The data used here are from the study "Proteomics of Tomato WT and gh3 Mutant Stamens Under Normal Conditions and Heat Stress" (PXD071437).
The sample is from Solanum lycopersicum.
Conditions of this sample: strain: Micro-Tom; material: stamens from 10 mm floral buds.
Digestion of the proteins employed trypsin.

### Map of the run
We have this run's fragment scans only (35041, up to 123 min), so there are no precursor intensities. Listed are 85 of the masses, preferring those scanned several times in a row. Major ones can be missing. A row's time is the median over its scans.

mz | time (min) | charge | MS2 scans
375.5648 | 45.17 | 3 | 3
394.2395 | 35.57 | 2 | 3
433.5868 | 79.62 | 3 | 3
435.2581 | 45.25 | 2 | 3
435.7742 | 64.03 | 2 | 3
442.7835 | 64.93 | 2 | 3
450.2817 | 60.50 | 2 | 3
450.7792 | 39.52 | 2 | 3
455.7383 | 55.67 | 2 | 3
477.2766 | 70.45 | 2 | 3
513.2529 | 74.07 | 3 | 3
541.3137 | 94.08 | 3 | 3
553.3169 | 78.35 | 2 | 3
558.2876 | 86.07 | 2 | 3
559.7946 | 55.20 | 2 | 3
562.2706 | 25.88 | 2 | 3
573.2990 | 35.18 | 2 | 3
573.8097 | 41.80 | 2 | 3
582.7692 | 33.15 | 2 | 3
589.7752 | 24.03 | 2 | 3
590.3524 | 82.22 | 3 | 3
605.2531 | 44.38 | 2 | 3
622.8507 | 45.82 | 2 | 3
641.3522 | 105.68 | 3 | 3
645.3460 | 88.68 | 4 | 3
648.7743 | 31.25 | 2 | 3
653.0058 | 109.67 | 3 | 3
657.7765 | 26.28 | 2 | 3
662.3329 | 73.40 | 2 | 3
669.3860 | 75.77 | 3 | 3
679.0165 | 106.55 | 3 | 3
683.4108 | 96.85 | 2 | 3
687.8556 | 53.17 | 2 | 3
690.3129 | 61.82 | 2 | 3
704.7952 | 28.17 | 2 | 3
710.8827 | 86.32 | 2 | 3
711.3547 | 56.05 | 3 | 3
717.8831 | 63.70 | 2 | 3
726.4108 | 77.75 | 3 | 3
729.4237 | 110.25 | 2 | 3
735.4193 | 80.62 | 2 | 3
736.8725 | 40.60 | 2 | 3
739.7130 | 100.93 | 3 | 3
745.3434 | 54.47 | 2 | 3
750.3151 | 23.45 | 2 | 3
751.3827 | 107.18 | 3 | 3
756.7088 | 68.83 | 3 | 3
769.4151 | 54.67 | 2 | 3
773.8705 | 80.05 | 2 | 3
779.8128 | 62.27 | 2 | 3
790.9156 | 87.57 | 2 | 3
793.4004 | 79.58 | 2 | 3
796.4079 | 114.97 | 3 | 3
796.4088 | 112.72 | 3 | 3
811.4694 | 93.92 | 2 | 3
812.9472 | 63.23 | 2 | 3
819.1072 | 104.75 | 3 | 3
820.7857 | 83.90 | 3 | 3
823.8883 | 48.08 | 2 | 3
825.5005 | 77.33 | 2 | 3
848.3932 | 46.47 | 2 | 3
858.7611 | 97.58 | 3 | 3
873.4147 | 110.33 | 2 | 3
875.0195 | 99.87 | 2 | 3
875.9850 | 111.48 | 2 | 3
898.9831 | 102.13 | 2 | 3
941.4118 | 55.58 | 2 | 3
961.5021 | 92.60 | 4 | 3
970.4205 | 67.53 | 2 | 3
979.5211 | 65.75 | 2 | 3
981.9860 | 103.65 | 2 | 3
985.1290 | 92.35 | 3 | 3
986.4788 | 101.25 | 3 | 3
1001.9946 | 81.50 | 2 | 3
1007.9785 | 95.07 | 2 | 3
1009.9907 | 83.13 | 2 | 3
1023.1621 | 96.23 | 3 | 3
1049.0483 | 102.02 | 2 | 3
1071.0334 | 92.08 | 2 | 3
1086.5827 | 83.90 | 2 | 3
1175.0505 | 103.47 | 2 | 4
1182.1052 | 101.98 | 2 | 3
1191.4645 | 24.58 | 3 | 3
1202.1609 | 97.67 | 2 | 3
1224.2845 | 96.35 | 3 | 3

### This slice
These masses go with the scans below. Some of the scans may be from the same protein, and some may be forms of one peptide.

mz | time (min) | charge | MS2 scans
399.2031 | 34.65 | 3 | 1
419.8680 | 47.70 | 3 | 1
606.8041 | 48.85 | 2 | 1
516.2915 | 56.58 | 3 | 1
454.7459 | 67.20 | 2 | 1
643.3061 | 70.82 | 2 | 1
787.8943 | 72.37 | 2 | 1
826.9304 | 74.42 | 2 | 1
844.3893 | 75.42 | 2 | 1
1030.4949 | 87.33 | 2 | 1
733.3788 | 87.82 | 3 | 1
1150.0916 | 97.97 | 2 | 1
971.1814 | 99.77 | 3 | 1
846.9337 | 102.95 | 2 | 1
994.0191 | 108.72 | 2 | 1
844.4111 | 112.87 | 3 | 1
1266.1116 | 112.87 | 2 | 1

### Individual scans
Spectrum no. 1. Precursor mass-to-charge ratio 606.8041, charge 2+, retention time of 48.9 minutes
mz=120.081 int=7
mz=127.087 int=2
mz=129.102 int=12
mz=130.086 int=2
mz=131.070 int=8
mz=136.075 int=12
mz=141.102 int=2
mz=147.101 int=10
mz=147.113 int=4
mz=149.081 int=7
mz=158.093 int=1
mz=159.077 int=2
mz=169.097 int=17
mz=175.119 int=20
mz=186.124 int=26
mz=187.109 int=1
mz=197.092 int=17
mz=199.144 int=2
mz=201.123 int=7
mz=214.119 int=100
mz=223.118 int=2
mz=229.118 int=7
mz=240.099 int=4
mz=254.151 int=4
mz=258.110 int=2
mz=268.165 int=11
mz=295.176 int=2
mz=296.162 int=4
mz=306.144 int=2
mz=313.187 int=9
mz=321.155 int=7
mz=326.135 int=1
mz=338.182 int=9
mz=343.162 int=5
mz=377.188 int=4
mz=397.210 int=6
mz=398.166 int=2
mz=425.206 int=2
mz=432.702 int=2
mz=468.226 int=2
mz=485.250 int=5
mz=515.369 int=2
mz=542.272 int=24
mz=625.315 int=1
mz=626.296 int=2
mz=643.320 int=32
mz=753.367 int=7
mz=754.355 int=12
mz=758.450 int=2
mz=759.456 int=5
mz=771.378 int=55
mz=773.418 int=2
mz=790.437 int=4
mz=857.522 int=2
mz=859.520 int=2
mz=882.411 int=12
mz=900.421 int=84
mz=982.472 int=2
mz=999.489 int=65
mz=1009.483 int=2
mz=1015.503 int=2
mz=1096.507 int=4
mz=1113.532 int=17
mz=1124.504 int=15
Peptide call: VNVEQTGFYR, 99%
Identified fragments:
120.08,immonium F
136.08,immonium Y
158.09,y1-NH3+
159.08,internal TG
175.12,y1+
186.12,a2+
197.09,b2-NH3+
201.12,internal VE-CO
214.12,b2+
229.12,internal VE
240.10,internal EQ-H2O
258.11,internal EQ
295.18,b3-H2O+
296.16,b3-NH3+
306.14,internal TGF
313.19,b3+
321.16,y2-NH3+
338.18,y2+
343.16,internal NVE
377.19,y6-H2O++
425.21,b4-NH3+
468.23,y3-NH3+
485.25,y3+
542.27,y4+
625.32,y5-H2O+
626.30,y5-NH3+
643.32,y5+
753.37,y6-H2O+
754.36,y6-NH3+
771.38,y6+
882.41,y7-H2O+
900.42,y7+
999.49,y8+
1096.51,y9-NH3+
1113.53,y9+

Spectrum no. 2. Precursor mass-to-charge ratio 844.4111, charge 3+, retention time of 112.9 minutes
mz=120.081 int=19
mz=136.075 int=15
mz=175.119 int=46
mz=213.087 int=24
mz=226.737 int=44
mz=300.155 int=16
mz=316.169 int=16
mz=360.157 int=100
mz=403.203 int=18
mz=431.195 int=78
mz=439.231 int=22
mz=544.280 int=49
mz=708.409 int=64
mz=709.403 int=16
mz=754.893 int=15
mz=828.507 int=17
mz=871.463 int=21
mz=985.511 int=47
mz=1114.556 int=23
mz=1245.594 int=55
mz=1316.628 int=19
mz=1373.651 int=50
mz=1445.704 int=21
Peptide call: LDMIAIPDFAAGAMENYGLVTYR, 99%
Identified fragments:
120.08,immonium F
136.08,immonium Y
175.12,y1+
213.09,internal PD
316.17,internal MIA
360.16,b3+
431.20,internal DMIA
439.23,y3+
544.28,b5+
708.41,y6+
871.46,y7+
985.51,y8+
1114.56,y9+
1245.59,y10+
1316.63,y11+
1373.65,y12+

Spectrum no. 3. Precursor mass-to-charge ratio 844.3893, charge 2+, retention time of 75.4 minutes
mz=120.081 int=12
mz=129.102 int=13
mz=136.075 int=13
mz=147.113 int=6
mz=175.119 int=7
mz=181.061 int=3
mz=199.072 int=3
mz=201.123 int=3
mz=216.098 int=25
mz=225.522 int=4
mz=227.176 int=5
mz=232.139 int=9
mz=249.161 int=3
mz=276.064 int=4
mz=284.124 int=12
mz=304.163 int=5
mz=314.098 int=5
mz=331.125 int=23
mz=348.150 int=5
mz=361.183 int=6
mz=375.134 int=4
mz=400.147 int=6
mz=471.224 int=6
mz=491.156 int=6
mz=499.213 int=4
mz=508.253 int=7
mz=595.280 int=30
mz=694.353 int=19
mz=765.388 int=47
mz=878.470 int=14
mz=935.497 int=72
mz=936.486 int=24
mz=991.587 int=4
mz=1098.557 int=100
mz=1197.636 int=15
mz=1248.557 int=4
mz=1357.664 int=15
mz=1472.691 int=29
Peptide call: SQDC(+57.02)VYGLAVSFEGR, 99%
Identified fragments:
120.08,immonium F
136.08,immonium Y
175.12,y1+
199.07,b2-NH3+
216.10,b2+
232.14,y2+
276.06,internal DC(+57.02)
314.10,b3-NH3+
331.13,b3+
361.18,y3+
375.13,internal DC(+57.02)V
491.16,b4+
508.25,y4+
595.28,y5+
694.35,y6+
765.39,y7+
878.47,y8+
935.50,y9+
1098.56,y10+
1197.64,y11+
1357.66,y12+
1472.69,y13+

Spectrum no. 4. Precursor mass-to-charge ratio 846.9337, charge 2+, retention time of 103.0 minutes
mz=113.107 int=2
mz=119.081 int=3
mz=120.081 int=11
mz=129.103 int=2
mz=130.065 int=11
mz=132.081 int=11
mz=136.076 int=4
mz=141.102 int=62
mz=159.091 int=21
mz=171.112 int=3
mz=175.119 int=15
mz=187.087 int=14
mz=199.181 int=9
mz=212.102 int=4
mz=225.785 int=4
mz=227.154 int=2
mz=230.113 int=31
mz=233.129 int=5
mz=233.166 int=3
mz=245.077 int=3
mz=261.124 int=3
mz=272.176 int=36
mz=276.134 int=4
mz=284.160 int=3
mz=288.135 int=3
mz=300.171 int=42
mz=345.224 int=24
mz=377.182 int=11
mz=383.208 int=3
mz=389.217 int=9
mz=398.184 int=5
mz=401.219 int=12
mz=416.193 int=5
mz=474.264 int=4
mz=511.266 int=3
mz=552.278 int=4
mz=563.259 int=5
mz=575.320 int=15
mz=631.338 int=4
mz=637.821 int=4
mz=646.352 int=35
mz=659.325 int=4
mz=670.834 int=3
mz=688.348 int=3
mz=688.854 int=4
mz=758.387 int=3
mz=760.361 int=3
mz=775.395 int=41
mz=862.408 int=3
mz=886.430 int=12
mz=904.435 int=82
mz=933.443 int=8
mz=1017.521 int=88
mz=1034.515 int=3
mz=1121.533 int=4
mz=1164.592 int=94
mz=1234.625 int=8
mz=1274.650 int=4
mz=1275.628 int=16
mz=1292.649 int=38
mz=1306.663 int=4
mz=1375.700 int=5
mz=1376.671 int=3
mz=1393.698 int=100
Peptide call: IWTQFLEEATEGLR, 99%
Identified fragments:
120.08,immonium F
159.09,immonium W
171.11,internal GL
175.12,y1+
212.10,internal TQ-H2O
230.11,internal TQ
272.18,a2+
276.13,internal QF
288.14,internal WT
300.17,b2+
345.22,y3+
377.18,internal TQF
383.21,b3-H2O+
389.22,internal QFL
398.18,internal WTQ-H2O
401.22,b3+
416.19,internal WTQ
474.26,y4+
511.27,b4-H2O+
563.26,internal WTQF
575.32,y5+
637.82,y11-H2O++
646.35,y6+
659.33,b5-NH3+
688.35,y12-H2O++
688.85,y12-H2O++ iso1
775.40,y7+
886.43,y8-H2O+
904.44,y8+
1017.52,y9+
1164.59,y10+
1275.63,y11-NH3+
1292.65,y11+
1376.67,y12-NH3+
1393.70,y12+

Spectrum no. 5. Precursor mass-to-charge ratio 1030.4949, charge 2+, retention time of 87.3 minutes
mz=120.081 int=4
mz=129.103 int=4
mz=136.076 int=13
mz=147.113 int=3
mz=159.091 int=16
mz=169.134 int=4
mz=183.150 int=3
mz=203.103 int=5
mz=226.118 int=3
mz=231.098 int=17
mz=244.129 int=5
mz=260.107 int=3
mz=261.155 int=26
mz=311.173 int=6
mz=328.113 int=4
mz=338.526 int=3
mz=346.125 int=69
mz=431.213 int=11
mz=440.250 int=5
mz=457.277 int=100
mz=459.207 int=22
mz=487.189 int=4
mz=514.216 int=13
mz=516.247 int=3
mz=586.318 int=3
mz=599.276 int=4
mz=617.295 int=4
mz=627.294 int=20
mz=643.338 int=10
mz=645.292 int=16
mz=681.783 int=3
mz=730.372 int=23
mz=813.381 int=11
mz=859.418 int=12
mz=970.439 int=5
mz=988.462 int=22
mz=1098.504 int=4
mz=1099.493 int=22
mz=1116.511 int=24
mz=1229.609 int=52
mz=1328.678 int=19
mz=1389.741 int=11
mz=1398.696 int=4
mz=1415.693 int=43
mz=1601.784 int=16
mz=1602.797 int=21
Peptide call: TEDLWSVLQEESGEPVNK, 99%
Identified fragments:
129.10,y1-H2O+
147.11,y1+
159.09,immonium W
203.10,a2+
231.10,b2+
244.13,y2-NH3+
261.16,y2+
311.17,internal PVN
328.11,b3-H2O+
346.13,b3+
431.21,a4+
440.25,y4-NH3+
457.28,y4+
459.21,b4+
586.32,y5+
617.30,a5+
643.34,y6+
645.29,b5+
730.37,y7+
813.38,b7-H2O+
859.42,y8+
970.44,y9-H2O+
988.46,y9+
1098.50,y10-H2O+
1099.49,y10-NH3+
1116.51,y10+
1229.61,y11+
1328.68,y12+
1398.70,y13-NH3+
1415.69,y13+
1601.78,y14+
1602.80,y14+ iso1

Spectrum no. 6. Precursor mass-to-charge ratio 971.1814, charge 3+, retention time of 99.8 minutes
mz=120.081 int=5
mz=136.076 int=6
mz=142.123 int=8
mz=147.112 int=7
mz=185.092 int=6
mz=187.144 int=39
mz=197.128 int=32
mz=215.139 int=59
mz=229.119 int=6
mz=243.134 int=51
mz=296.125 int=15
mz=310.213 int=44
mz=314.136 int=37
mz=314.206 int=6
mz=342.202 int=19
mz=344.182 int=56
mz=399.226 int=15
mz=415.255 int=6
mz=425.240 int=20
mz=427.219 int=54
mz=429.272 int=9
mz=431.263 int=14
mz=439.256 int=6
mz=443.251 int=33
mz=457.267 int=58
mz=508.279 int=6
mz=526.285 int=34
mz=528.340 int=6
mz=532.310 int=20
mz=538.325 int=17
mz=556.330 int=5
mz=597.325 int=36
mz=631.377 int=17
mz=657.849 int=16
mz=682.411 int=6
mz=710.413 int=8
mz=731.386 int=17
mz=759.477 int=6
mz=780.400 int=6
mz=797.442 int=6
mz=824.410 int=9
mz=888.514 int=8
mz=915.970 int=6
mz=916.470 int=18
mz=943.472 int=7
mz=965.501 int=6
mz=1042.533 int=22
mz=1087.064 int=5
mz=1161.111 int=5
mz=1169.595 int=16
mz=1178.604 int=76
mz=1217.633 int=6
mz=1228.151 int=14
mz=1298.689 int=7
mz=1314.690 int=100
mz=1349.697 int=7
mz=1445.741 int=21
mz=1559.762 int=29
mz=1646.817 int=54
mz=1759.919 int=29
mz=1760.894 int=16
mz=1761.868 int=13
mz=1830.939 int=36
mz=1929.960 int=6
Peptide call: ITLEVPSELVALSNMPAEEEKVTGNLK, 99%
Identified fragments:
147.11,y1+
185.09,internal PS
187.14,a2+
197.13,b2-H2O+
215.14,b2+
229.12,internal EV
243.13,internal LE
296.13,internal PSE-H2O
310.21,b3-H2O+
314.14,internal PSE
342.20,internal LEV
344.18,internal TLE
427.22,internal PSEL
429.27,a4+
431.26,y4+
439.26,b4-H2O+
443.25,internal TLEV
457.27,b4+
526.29,internal PSELV
528.34,a5+
532.31,y5+
538.33,b5-H2O+
556.33,b5+
597.33,internal PSELVA
631.38,y6+
657.85,y12++
759.48,y7+
780.40,y14++
888.51,y8+
915.97,y17++
965.50,y18++
1169.60,y22-H2O++
1178.60,y22++
1217.63,y11+
1228.15,y23++
1314.69,y12+
1445.74,y13+
1559.76,y14+
1646.82,y15+
1759.92,y16+
1830.94,y17+
1929.96,y18+

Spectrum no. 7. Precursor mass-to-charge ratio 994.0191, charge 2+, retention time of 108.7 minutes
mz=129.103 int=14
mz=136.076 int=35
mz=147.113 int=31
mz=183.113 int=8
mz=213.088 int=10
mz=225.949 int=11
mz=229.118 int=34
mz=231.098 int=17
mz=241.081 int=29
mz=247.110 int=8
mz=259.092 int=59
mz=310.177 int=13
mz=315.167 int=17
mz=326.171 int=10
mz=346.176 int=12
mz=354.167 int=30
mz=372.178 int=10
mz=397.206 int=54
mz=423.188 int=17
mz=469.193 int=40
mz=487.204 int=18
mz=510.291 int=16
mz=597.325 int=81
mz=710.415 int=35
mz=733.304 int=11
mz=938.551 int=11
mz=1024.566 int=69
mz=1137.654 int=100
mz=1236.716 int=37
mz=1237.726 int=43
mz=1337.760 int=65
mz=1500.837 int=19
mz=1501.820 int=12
Peptide call: EELDYTVLSNLISISYK, 99%
Identified fragments:
129.10,y1-H2O+
136.08,immonium Y
147.11,y1+
229.12,internal LD
231.10,a2+
241.08,b2-H2O+
259.09,b2+
310.18,y2+
315.17,internal LSN
354.17,b3-H2O+
372.18,b3+
397.21,y3+
469.19,b4-H2O+
487.20,b4+
510.29,y4+
597.33,y5+
710.42,y6+
733.30,b6-H2O+
1024.57,y9+
1137.65,y10+
1236.72,y11+
1237.73,y11+ iso1
1337.76,y12+
1500.84,y13+

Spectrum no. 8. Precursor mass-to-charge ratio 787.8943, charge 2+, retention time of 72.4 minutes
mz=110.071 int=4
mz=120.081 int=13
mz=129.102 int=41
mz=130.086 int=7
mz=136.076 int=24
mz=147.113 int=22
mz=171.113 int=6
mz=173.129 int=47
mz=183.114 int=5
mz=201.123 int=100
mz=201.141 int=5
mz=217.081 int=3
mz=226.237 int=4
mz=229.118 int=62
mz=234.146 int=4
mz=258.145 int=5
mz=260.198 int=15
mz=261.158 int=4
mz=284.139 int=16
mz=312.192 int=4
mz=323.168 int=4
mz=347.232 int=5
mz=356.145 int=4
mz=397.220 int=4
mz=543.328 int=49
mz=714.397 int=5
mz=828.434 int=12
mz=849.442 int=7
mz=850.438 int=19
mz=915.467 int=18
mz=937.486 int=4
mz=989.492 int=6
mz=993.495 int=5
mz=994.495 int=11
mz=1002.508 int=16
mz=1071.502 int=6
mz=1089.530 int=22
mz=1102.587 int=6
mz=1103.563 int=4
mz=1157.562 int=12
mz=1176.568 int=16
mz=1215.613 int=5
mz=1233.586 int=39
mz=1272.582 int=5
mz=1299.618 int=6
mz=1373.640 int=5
Peptide call: DLLGSSSSNGNPWIK, 99%
Identified fragments:
129.10,y1-H2O+
130.09,y1-NH3+
147.11,y1+
171.11,internal LG
201.12,a2+
229.12,b2+
258.15,internal LGS
260.20,y2+
284.14,internal PW
397.22,internal PWI
543.33,y4+
714.40,y6+
828.43,y7+
915.47,y8+
1002.51,y9+
1089.53,y10+
1176.57,y11+
1233.59,y12+

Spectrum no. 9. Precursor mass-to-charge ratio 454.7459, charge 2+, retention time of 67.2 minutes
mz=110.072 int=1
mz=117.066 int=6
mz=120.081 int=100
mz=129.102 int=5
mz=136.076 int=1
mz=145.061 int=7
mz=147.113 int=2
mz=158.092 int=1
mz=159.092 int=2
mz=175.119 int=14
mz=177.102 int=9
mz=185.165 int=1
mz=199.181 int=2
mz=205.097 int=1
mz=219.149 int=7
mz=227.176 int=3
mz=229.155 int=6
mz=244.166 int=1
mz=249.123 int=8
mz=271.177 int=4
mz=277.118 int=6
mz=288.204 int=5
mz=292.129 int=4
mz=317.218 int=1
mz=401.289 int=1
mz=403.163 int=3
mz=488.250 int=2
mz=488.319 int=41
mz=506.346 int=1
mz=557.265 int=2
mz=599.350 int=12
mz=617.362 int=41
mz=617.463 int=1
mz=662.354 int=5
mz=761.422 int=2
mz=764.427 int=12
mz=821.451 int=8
Peptide call: SGFESLLR, 99%
Identified fragments:
117.07,a2+
120.08,immonium F
145.06,b2+
158.09,y1-NH3+
175.12,y1+
177.10,internal GF-CO
199.18,internal LL-CO
205.10,internal GF
227.18,internal LL
249.12,internal FE-CO
271.18,y2-NH3+
277.12,internal FE
288.20,y2+
292.13,b3+
401.29,y3+
403.16,b4-H2O+
488.32,y4+
599.35,y5-H2O+
617.36,y5+
764.43,y6+
821.45,y7+

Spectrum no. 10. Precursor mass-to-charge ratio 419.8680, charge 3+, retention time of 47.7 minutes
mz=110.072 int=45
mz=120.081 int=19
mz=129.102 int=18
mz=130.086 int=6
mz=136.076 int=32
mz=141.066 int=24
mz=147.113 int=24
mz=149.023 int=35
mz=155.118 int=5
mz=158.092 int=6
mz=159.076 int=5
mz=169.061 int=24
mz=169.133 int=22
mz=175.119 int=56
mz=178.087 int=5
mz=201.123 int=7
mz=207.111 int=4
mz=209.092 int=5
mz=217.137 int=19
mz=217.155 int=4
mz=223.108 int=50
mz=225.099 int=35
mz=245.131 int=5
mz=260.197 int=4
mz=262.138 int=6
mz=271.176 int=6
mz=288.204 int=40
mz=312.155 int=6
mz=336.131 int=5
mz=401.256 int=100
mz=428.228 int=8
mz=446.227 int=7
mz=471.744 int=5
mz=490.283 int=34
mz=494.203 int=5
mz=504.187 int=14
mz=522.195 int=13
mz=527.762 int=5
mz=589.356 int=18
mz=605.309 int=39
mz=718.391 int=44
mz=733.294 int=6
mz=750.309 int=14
Peptide call: EGESHLDAMLR, 99%
Identified fragments:
110.07,immonium H
158.09,y1-NH3+
159.08,a2+
169.06,b2-H2O+
175.12,y1+
217.14,internal ML-CO
225.10,internal SH
245.13,internal ML
271.18,y2-NH3+
288.20,y2+
428.23,y7++
471.74,y8++
490.28,y4+
522.20,b5-H2O+
605.31,y5+
718.39,y6+
750.31,b7-H2O+

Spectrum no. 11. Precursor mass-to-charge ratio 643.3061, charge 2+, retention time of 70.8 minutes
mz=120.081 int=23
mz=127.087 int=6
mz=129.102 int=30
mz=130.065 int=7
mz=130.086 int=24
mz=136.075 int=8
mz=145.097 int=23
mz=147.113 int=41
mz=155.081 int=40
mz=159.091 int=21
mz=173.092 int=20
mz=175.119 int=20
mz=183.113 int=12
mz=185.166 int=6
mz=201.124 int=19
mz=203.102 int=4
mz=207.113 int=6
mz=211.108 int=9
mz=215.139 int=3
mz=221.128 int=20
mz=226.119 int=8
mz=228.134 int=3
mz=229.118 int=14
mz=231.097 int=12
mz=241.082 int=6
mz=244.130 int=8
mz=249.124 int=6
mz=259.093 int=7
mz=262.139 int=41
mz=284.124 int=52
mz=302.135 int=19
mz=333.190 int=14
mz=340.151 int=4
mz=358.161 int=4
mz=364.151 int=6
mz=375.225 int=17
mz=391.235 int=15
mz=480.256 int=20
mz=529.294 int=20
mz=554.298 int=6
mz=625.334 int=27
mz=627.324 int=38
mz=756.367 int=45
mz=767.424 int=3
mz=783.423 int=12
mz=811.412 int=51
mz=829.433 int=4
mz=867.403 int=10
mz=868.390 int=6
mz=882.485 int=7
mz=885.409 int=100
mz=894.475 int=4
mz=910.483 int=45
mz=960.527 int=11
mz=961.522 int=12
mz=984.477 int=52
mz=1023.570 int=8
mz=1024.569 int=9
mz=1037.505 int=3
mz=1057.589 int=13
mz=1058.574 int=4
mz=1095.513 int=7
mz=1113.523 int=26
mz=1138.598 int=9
Peptide call: ATEVEEFFASR, 99%
Identified fragments:
120.08,immonium F
145.10,a2+
155.08,b2-H2O+
173.09,b2+
175.12,y1+
201.12,internal EV-CO
203.10,internal TE-CO
211.11,internal EV-H2O
229.12,internal EV
231.10,internal TE
241.08,internal EE-H2O
259.09,internal EE
284.12,b3-H2O+
302.14,b3+
333.19,y3+
340.15,internal EVE-H2O
358.16,internal EVE
480.26,y4+
627.32,y5+
756.37,y6+
867.40,y7-H2O+
868.39,y7-NH3+
885.41,y7+
984.48,y8+
1095.51,y9-H2O+
1113.52,y9+

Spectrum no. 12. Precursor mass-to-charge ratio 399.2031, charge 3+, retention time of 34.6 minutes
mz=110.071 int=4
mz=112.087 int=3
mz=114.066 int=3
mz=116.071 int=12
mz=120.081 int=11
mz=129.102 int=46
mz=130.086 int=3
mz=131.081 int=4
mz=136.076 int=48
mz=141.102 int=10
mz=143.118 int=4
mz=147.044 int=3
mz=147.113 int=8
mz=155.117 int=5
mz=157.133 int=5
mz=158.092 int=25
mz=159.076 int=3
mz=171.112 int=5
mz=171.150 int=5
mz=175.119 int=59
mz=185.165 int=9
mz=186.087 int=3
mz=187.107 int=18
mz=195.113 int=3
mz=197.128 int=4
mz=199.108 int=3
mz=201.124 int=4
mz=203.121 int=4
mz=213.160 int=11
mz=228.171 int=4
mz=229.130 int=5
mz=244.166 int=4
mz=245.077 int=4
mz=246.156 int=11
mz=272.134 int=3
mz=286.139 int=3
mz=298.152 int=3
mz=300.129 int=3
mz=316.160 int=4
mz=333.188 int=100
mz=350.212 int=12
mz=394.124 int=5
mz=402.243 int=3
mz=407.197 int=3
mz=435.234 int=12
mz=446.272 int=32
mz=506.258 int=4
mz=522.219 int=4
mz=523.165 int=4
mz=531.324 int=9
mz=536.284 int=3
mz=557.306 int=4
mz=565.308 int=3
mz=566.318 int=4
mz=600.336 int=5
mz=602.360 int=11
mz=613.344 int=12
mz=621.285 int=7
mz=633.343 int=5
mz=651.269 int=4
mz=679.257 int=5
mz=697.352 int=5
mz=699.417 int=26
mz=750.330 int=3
Peptide call: VKYDDELSAR, 98%
Identified fragments:
112.09,immonium R-NH3
131.08,internal SA-CO
136.08,immonium Y
158.09,y1-NH3+
159.08,internal SA
175.12,y1+
201.12,internal LS
228.17,b2+
229.13,y2-NH3+
245.08,internal DE
246.16,y2+
316.16,y3-NH3+
333.19,y3+
394.12,internal YDD
446.27,y4+
506.26,b4+
522.22,internal KYDD
523.17,internal YDDE
557.31,y5-H2O+
621.29,b5+
750.33,b6+

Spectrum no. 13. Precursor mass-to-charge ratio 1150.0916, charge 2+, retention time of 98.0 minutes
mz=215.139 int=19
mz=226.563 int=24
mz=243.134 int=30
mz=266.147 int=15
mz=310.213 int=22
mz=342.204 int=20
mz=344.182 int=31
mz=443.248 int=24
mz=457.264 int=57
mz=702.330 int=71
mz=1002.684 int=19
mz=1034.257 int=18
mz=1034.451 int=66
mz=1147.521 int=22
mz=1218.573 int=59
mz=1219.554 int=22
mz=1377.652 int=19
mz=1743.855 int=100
Relative to scan 6, the neutral mass is about 612.35 Da lighter. The peaks in common include that scan's b2+ and b4+. Moved by the same mass: that scan's y12+ to 702.33 (y6+ here), y15+ to 1034.45 (y9+ here), y17+ to 1218.57 (y11+ here).
Peptide call: ITLEVPSELVALSNMPAEEEK, 90%
Identified fragments:
215.14,b2+
243.13,internal LE
310.21,b3-H2O+
342.20,internal LEV
344.18,internal TLE
443.25,internal TLEV
457.26,b4+
702.33,y6+
1034.45,y9+
1147.52,y10+
1218.57,y11+
1743.86,y16+

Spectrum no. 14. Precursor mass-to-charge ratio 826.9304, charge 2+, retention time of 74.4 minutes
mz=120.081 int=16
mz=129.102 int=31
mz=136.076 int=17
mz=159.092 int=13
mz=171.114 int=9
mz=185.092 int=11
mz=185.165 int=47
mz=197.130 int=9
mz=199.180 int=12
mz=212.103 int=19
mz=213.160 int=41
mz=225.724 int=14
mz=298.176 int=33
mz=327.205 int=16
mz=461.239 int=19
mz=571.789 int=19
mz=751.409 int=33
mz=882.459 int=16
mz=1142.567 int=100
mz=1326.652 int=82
Peptide call: IVNPSPYMTYLQAR, 85%; IVNPSPYMTYIQAR, 5%
Identified fragments for the first candidate:
136.08,immonium Y
185.09,internal PS
185.17,a2+
212.10,internal NP
213.16,b2+
327.21,b3+
571.79,y9++
751.41,y6+
882.46,y7+
1142.57,y9+
1326.65,y11+

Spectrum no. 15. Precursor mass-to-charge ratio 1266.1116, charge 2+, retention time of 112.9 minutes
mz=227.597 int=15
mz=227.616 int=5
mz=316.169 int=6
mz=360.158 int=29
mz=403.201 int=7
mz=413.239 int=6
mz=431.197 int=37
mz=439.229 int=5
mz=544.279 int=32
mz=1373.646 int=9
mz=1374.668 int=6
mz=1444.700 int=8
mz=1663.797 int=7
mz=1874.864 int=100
The same neutral mass as scan 2, at another charge and at about the same time. The peaks in common include that scan's b3+, b5+, y3+ and y12+.
Peptide call: LDMIAIPDFAAGAMENYGLVTYR, 90%
Identified fragments:
316.17,internal MIA
360.16,b3+
431.20,internal DMIA
439.23,y3+
544.28,b5+
1373.65,y12+
1874.86,y17+

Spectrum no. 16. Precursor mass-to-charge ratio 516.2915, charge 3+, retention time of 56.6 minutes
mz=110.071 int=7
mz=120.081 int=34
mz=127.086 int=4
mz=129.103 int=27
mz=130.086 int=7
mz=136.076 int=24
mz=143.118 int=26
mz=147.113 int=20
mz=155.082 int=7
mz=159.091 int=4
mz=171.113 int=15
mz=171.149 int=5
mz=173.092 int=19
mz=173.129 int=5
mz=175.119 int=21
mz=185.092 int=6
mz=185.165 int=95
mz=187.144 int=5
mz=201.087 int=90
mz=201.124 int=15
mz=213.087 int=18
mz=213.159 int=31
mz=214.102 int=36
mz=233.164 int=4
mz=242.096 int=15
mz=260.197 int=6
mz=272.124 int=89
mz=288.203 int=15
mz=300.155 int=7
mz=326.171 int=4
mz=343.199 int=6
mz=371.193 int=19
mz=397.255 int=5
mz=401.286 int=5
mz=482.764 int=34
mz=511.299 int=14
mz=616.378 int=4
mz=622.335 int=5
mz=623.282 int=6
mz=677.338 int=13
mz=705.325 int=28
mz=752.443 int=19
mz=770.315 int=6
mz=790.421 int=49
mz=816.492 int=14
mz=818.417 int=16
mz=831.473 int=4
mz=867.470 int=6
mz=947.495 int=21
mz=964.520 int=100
Peptide call: IVAEAVPDLQNHIK, 99%
Identified fragments:
110.07,immonium H
129.10,y1-H2O+
130.09,y1-NH3+
147.11,y1+
185.17,a2+
213.16,b2+
260.20,y2+
272.12,internal AEA
300.16,internal VAE
326.17,internal PDL
371.19,internal VAEA
397.26,y3+
482.76,y8++
511.30,y4+
622.34,y5-NH3+
752.44,y6+
867.47,y7+
947.50,y8-NH3+
964.52,y8+

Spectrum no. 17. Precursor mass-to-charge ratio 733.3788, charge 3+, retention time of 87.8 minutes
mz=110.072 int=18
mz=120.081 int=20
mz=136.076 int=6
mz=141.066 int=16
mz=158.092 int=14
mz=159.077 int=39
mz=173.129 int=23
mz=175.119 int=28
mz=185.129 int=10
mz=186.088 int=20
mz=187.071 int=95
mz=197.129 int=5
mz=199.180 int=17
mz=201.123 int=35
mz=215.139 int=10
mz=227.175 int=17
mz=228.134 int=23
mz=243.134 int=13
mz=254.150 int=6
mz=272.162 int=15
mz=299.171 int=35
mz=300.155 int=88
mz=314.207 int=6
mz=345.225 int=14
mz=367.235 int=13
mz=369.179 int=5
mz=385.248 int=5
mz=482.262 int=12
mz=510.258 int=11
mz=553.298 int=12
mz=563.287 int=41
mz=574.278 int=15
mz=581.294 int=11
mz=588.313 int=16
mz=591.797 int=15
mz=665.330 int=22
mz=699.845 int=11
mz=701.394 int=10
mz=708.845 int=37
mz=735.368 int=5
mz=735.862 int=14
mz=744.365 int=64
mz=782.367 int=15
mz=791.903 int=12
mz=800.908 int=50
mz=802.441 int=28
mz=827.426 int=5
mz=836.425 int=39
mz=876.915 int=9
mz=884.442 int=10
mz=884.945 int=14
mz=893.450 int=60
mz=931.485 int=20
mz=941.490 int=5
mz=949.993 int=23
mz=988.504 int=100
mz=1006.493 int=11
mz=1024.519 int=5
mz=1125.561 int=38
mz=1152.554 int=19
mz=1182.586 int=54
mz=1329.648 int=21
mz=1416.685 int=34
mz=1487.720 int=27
Peptide call: GELLNALASFGHGETINEAVR, 99%
Identified fragments:
110.07,immonium H
120.08,immonium F
158.09,y1-NH3+
159.08,a2+
175.12,y1+
185.13,internal AL
186.09,internal NA
187.07,b2+
197.13,internal TI-H2O
199.18,internal LL-CO
215.14,internal TI
227.18,internal LL
228.13,internal LN
243.13,internal EL
272.16,a3+
299.17,internal LNA
300.16,b3+
345.23,y3+
510.26,b5-NH3+
563.29,y10++
581.29,b6-NH3+
588.31,y5+
591.80,y11++
665.33,y12++
699.85,y13-H2O++
701.39,y6+
708.85,y13++
735.37,y14-H2O++
744.37,y14++
791.90,y15-H2O++
800.91,y15++
802.44,y7+
827.43,y16-H2O++
836.43,y16++
884.44,y17-H2O++
884.95,y17-H2O++ iso1
893.45,y17++
931.49,y8+
949.99,y18++
988.50,y9+
1125.56,y10+
1182.59,y11+
1329.65,y12+
1416.69,y13+
1487.72,y14+

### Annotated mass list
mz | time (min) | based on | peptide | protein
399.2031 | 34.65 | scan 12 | VKYDDELSAR | Aminopeptidase (A0A3Q7HMJ3)
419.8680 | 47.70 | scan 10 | EGESHLDAMLR | Aminopeptidase (A0A3Q7HMJ3)
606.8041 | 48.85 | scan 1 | VNVEQTGFYR | Aminopeptidase (A0A3Q7HMJ3)
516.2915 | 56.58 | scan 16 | IVAEAVPDLQNHIK | Aminopeptidase (A0A3Q7HMJ3)
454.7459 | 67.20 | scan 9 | SGFESLLR | Aminopeptidase (A0A3Q7HMJ3)
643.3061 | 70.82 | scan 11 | ATEVEEFFASR | Aminopeptidase (A0A3Q7HMJ3)
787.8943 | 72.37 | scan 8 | DLLGSSSSNGNPWIK | Aminopeptidase (A0A3Q7HMJ3)
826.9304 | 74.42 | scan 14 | IVNPSPYMTYLQAR | anthranilate synthase (A0A3Q7HIS4)
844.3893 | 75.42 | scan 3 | SQDC(+57.02)VYGLAVSFEGR | Aminopeptidase (A0A3Q7HMJ3)
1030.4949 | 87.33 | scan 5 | TEDLWSVLQEESGEPVNK | Aminopeptidase (A0A3Q7HMJ3)
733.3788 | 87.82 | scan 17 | GELLNALASFGHGETINEAVR | Aminopeptidase (A0A3Q7HMJ3)
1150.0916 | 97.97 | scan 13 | ITLEVPSELVALSNMPAEEEK | Aminopeptidase (A0A3Q7HMJ3)
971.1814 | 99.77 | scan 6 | ITLEVPSELVALSNMPAEEEKVTGNLK | Aminopeptidase (A0A3Q7HMJ3)
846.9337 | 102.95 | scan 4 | IWTQFLEEATEGLR | Aminopeptidase (A0A3Q7HMJ3)
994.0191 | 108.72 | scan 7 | EELDYTVLSNLISISYK | Aminopeptidase (A0A3Q7HMJ3)
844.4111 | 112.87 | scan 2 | LDMIAIPDFAAGAMENYGLVTYR | Aminopeptidase (A0A3Q7HMJ3)
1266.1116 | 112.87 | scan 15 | LDMIAIPDFAAGAMENYGLVTYR | Aminopeptidase (A0A3Q7HMJ3)

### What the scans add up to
- Scans 1, 2, 3, 4, 5, 6, 7, 8, 9, 10, 11, 12, 13, 15, 16 and 17: 15 peptides of Aminopeptidase (LOC101250430, A0A3Q7HMJ3). These scans cover residues 162-188, 262-284, 352-365, 431-448, 519-553, 598-614, 618-631, 651-682, 718-725, 766-780 and 821-831 of its 875 residues.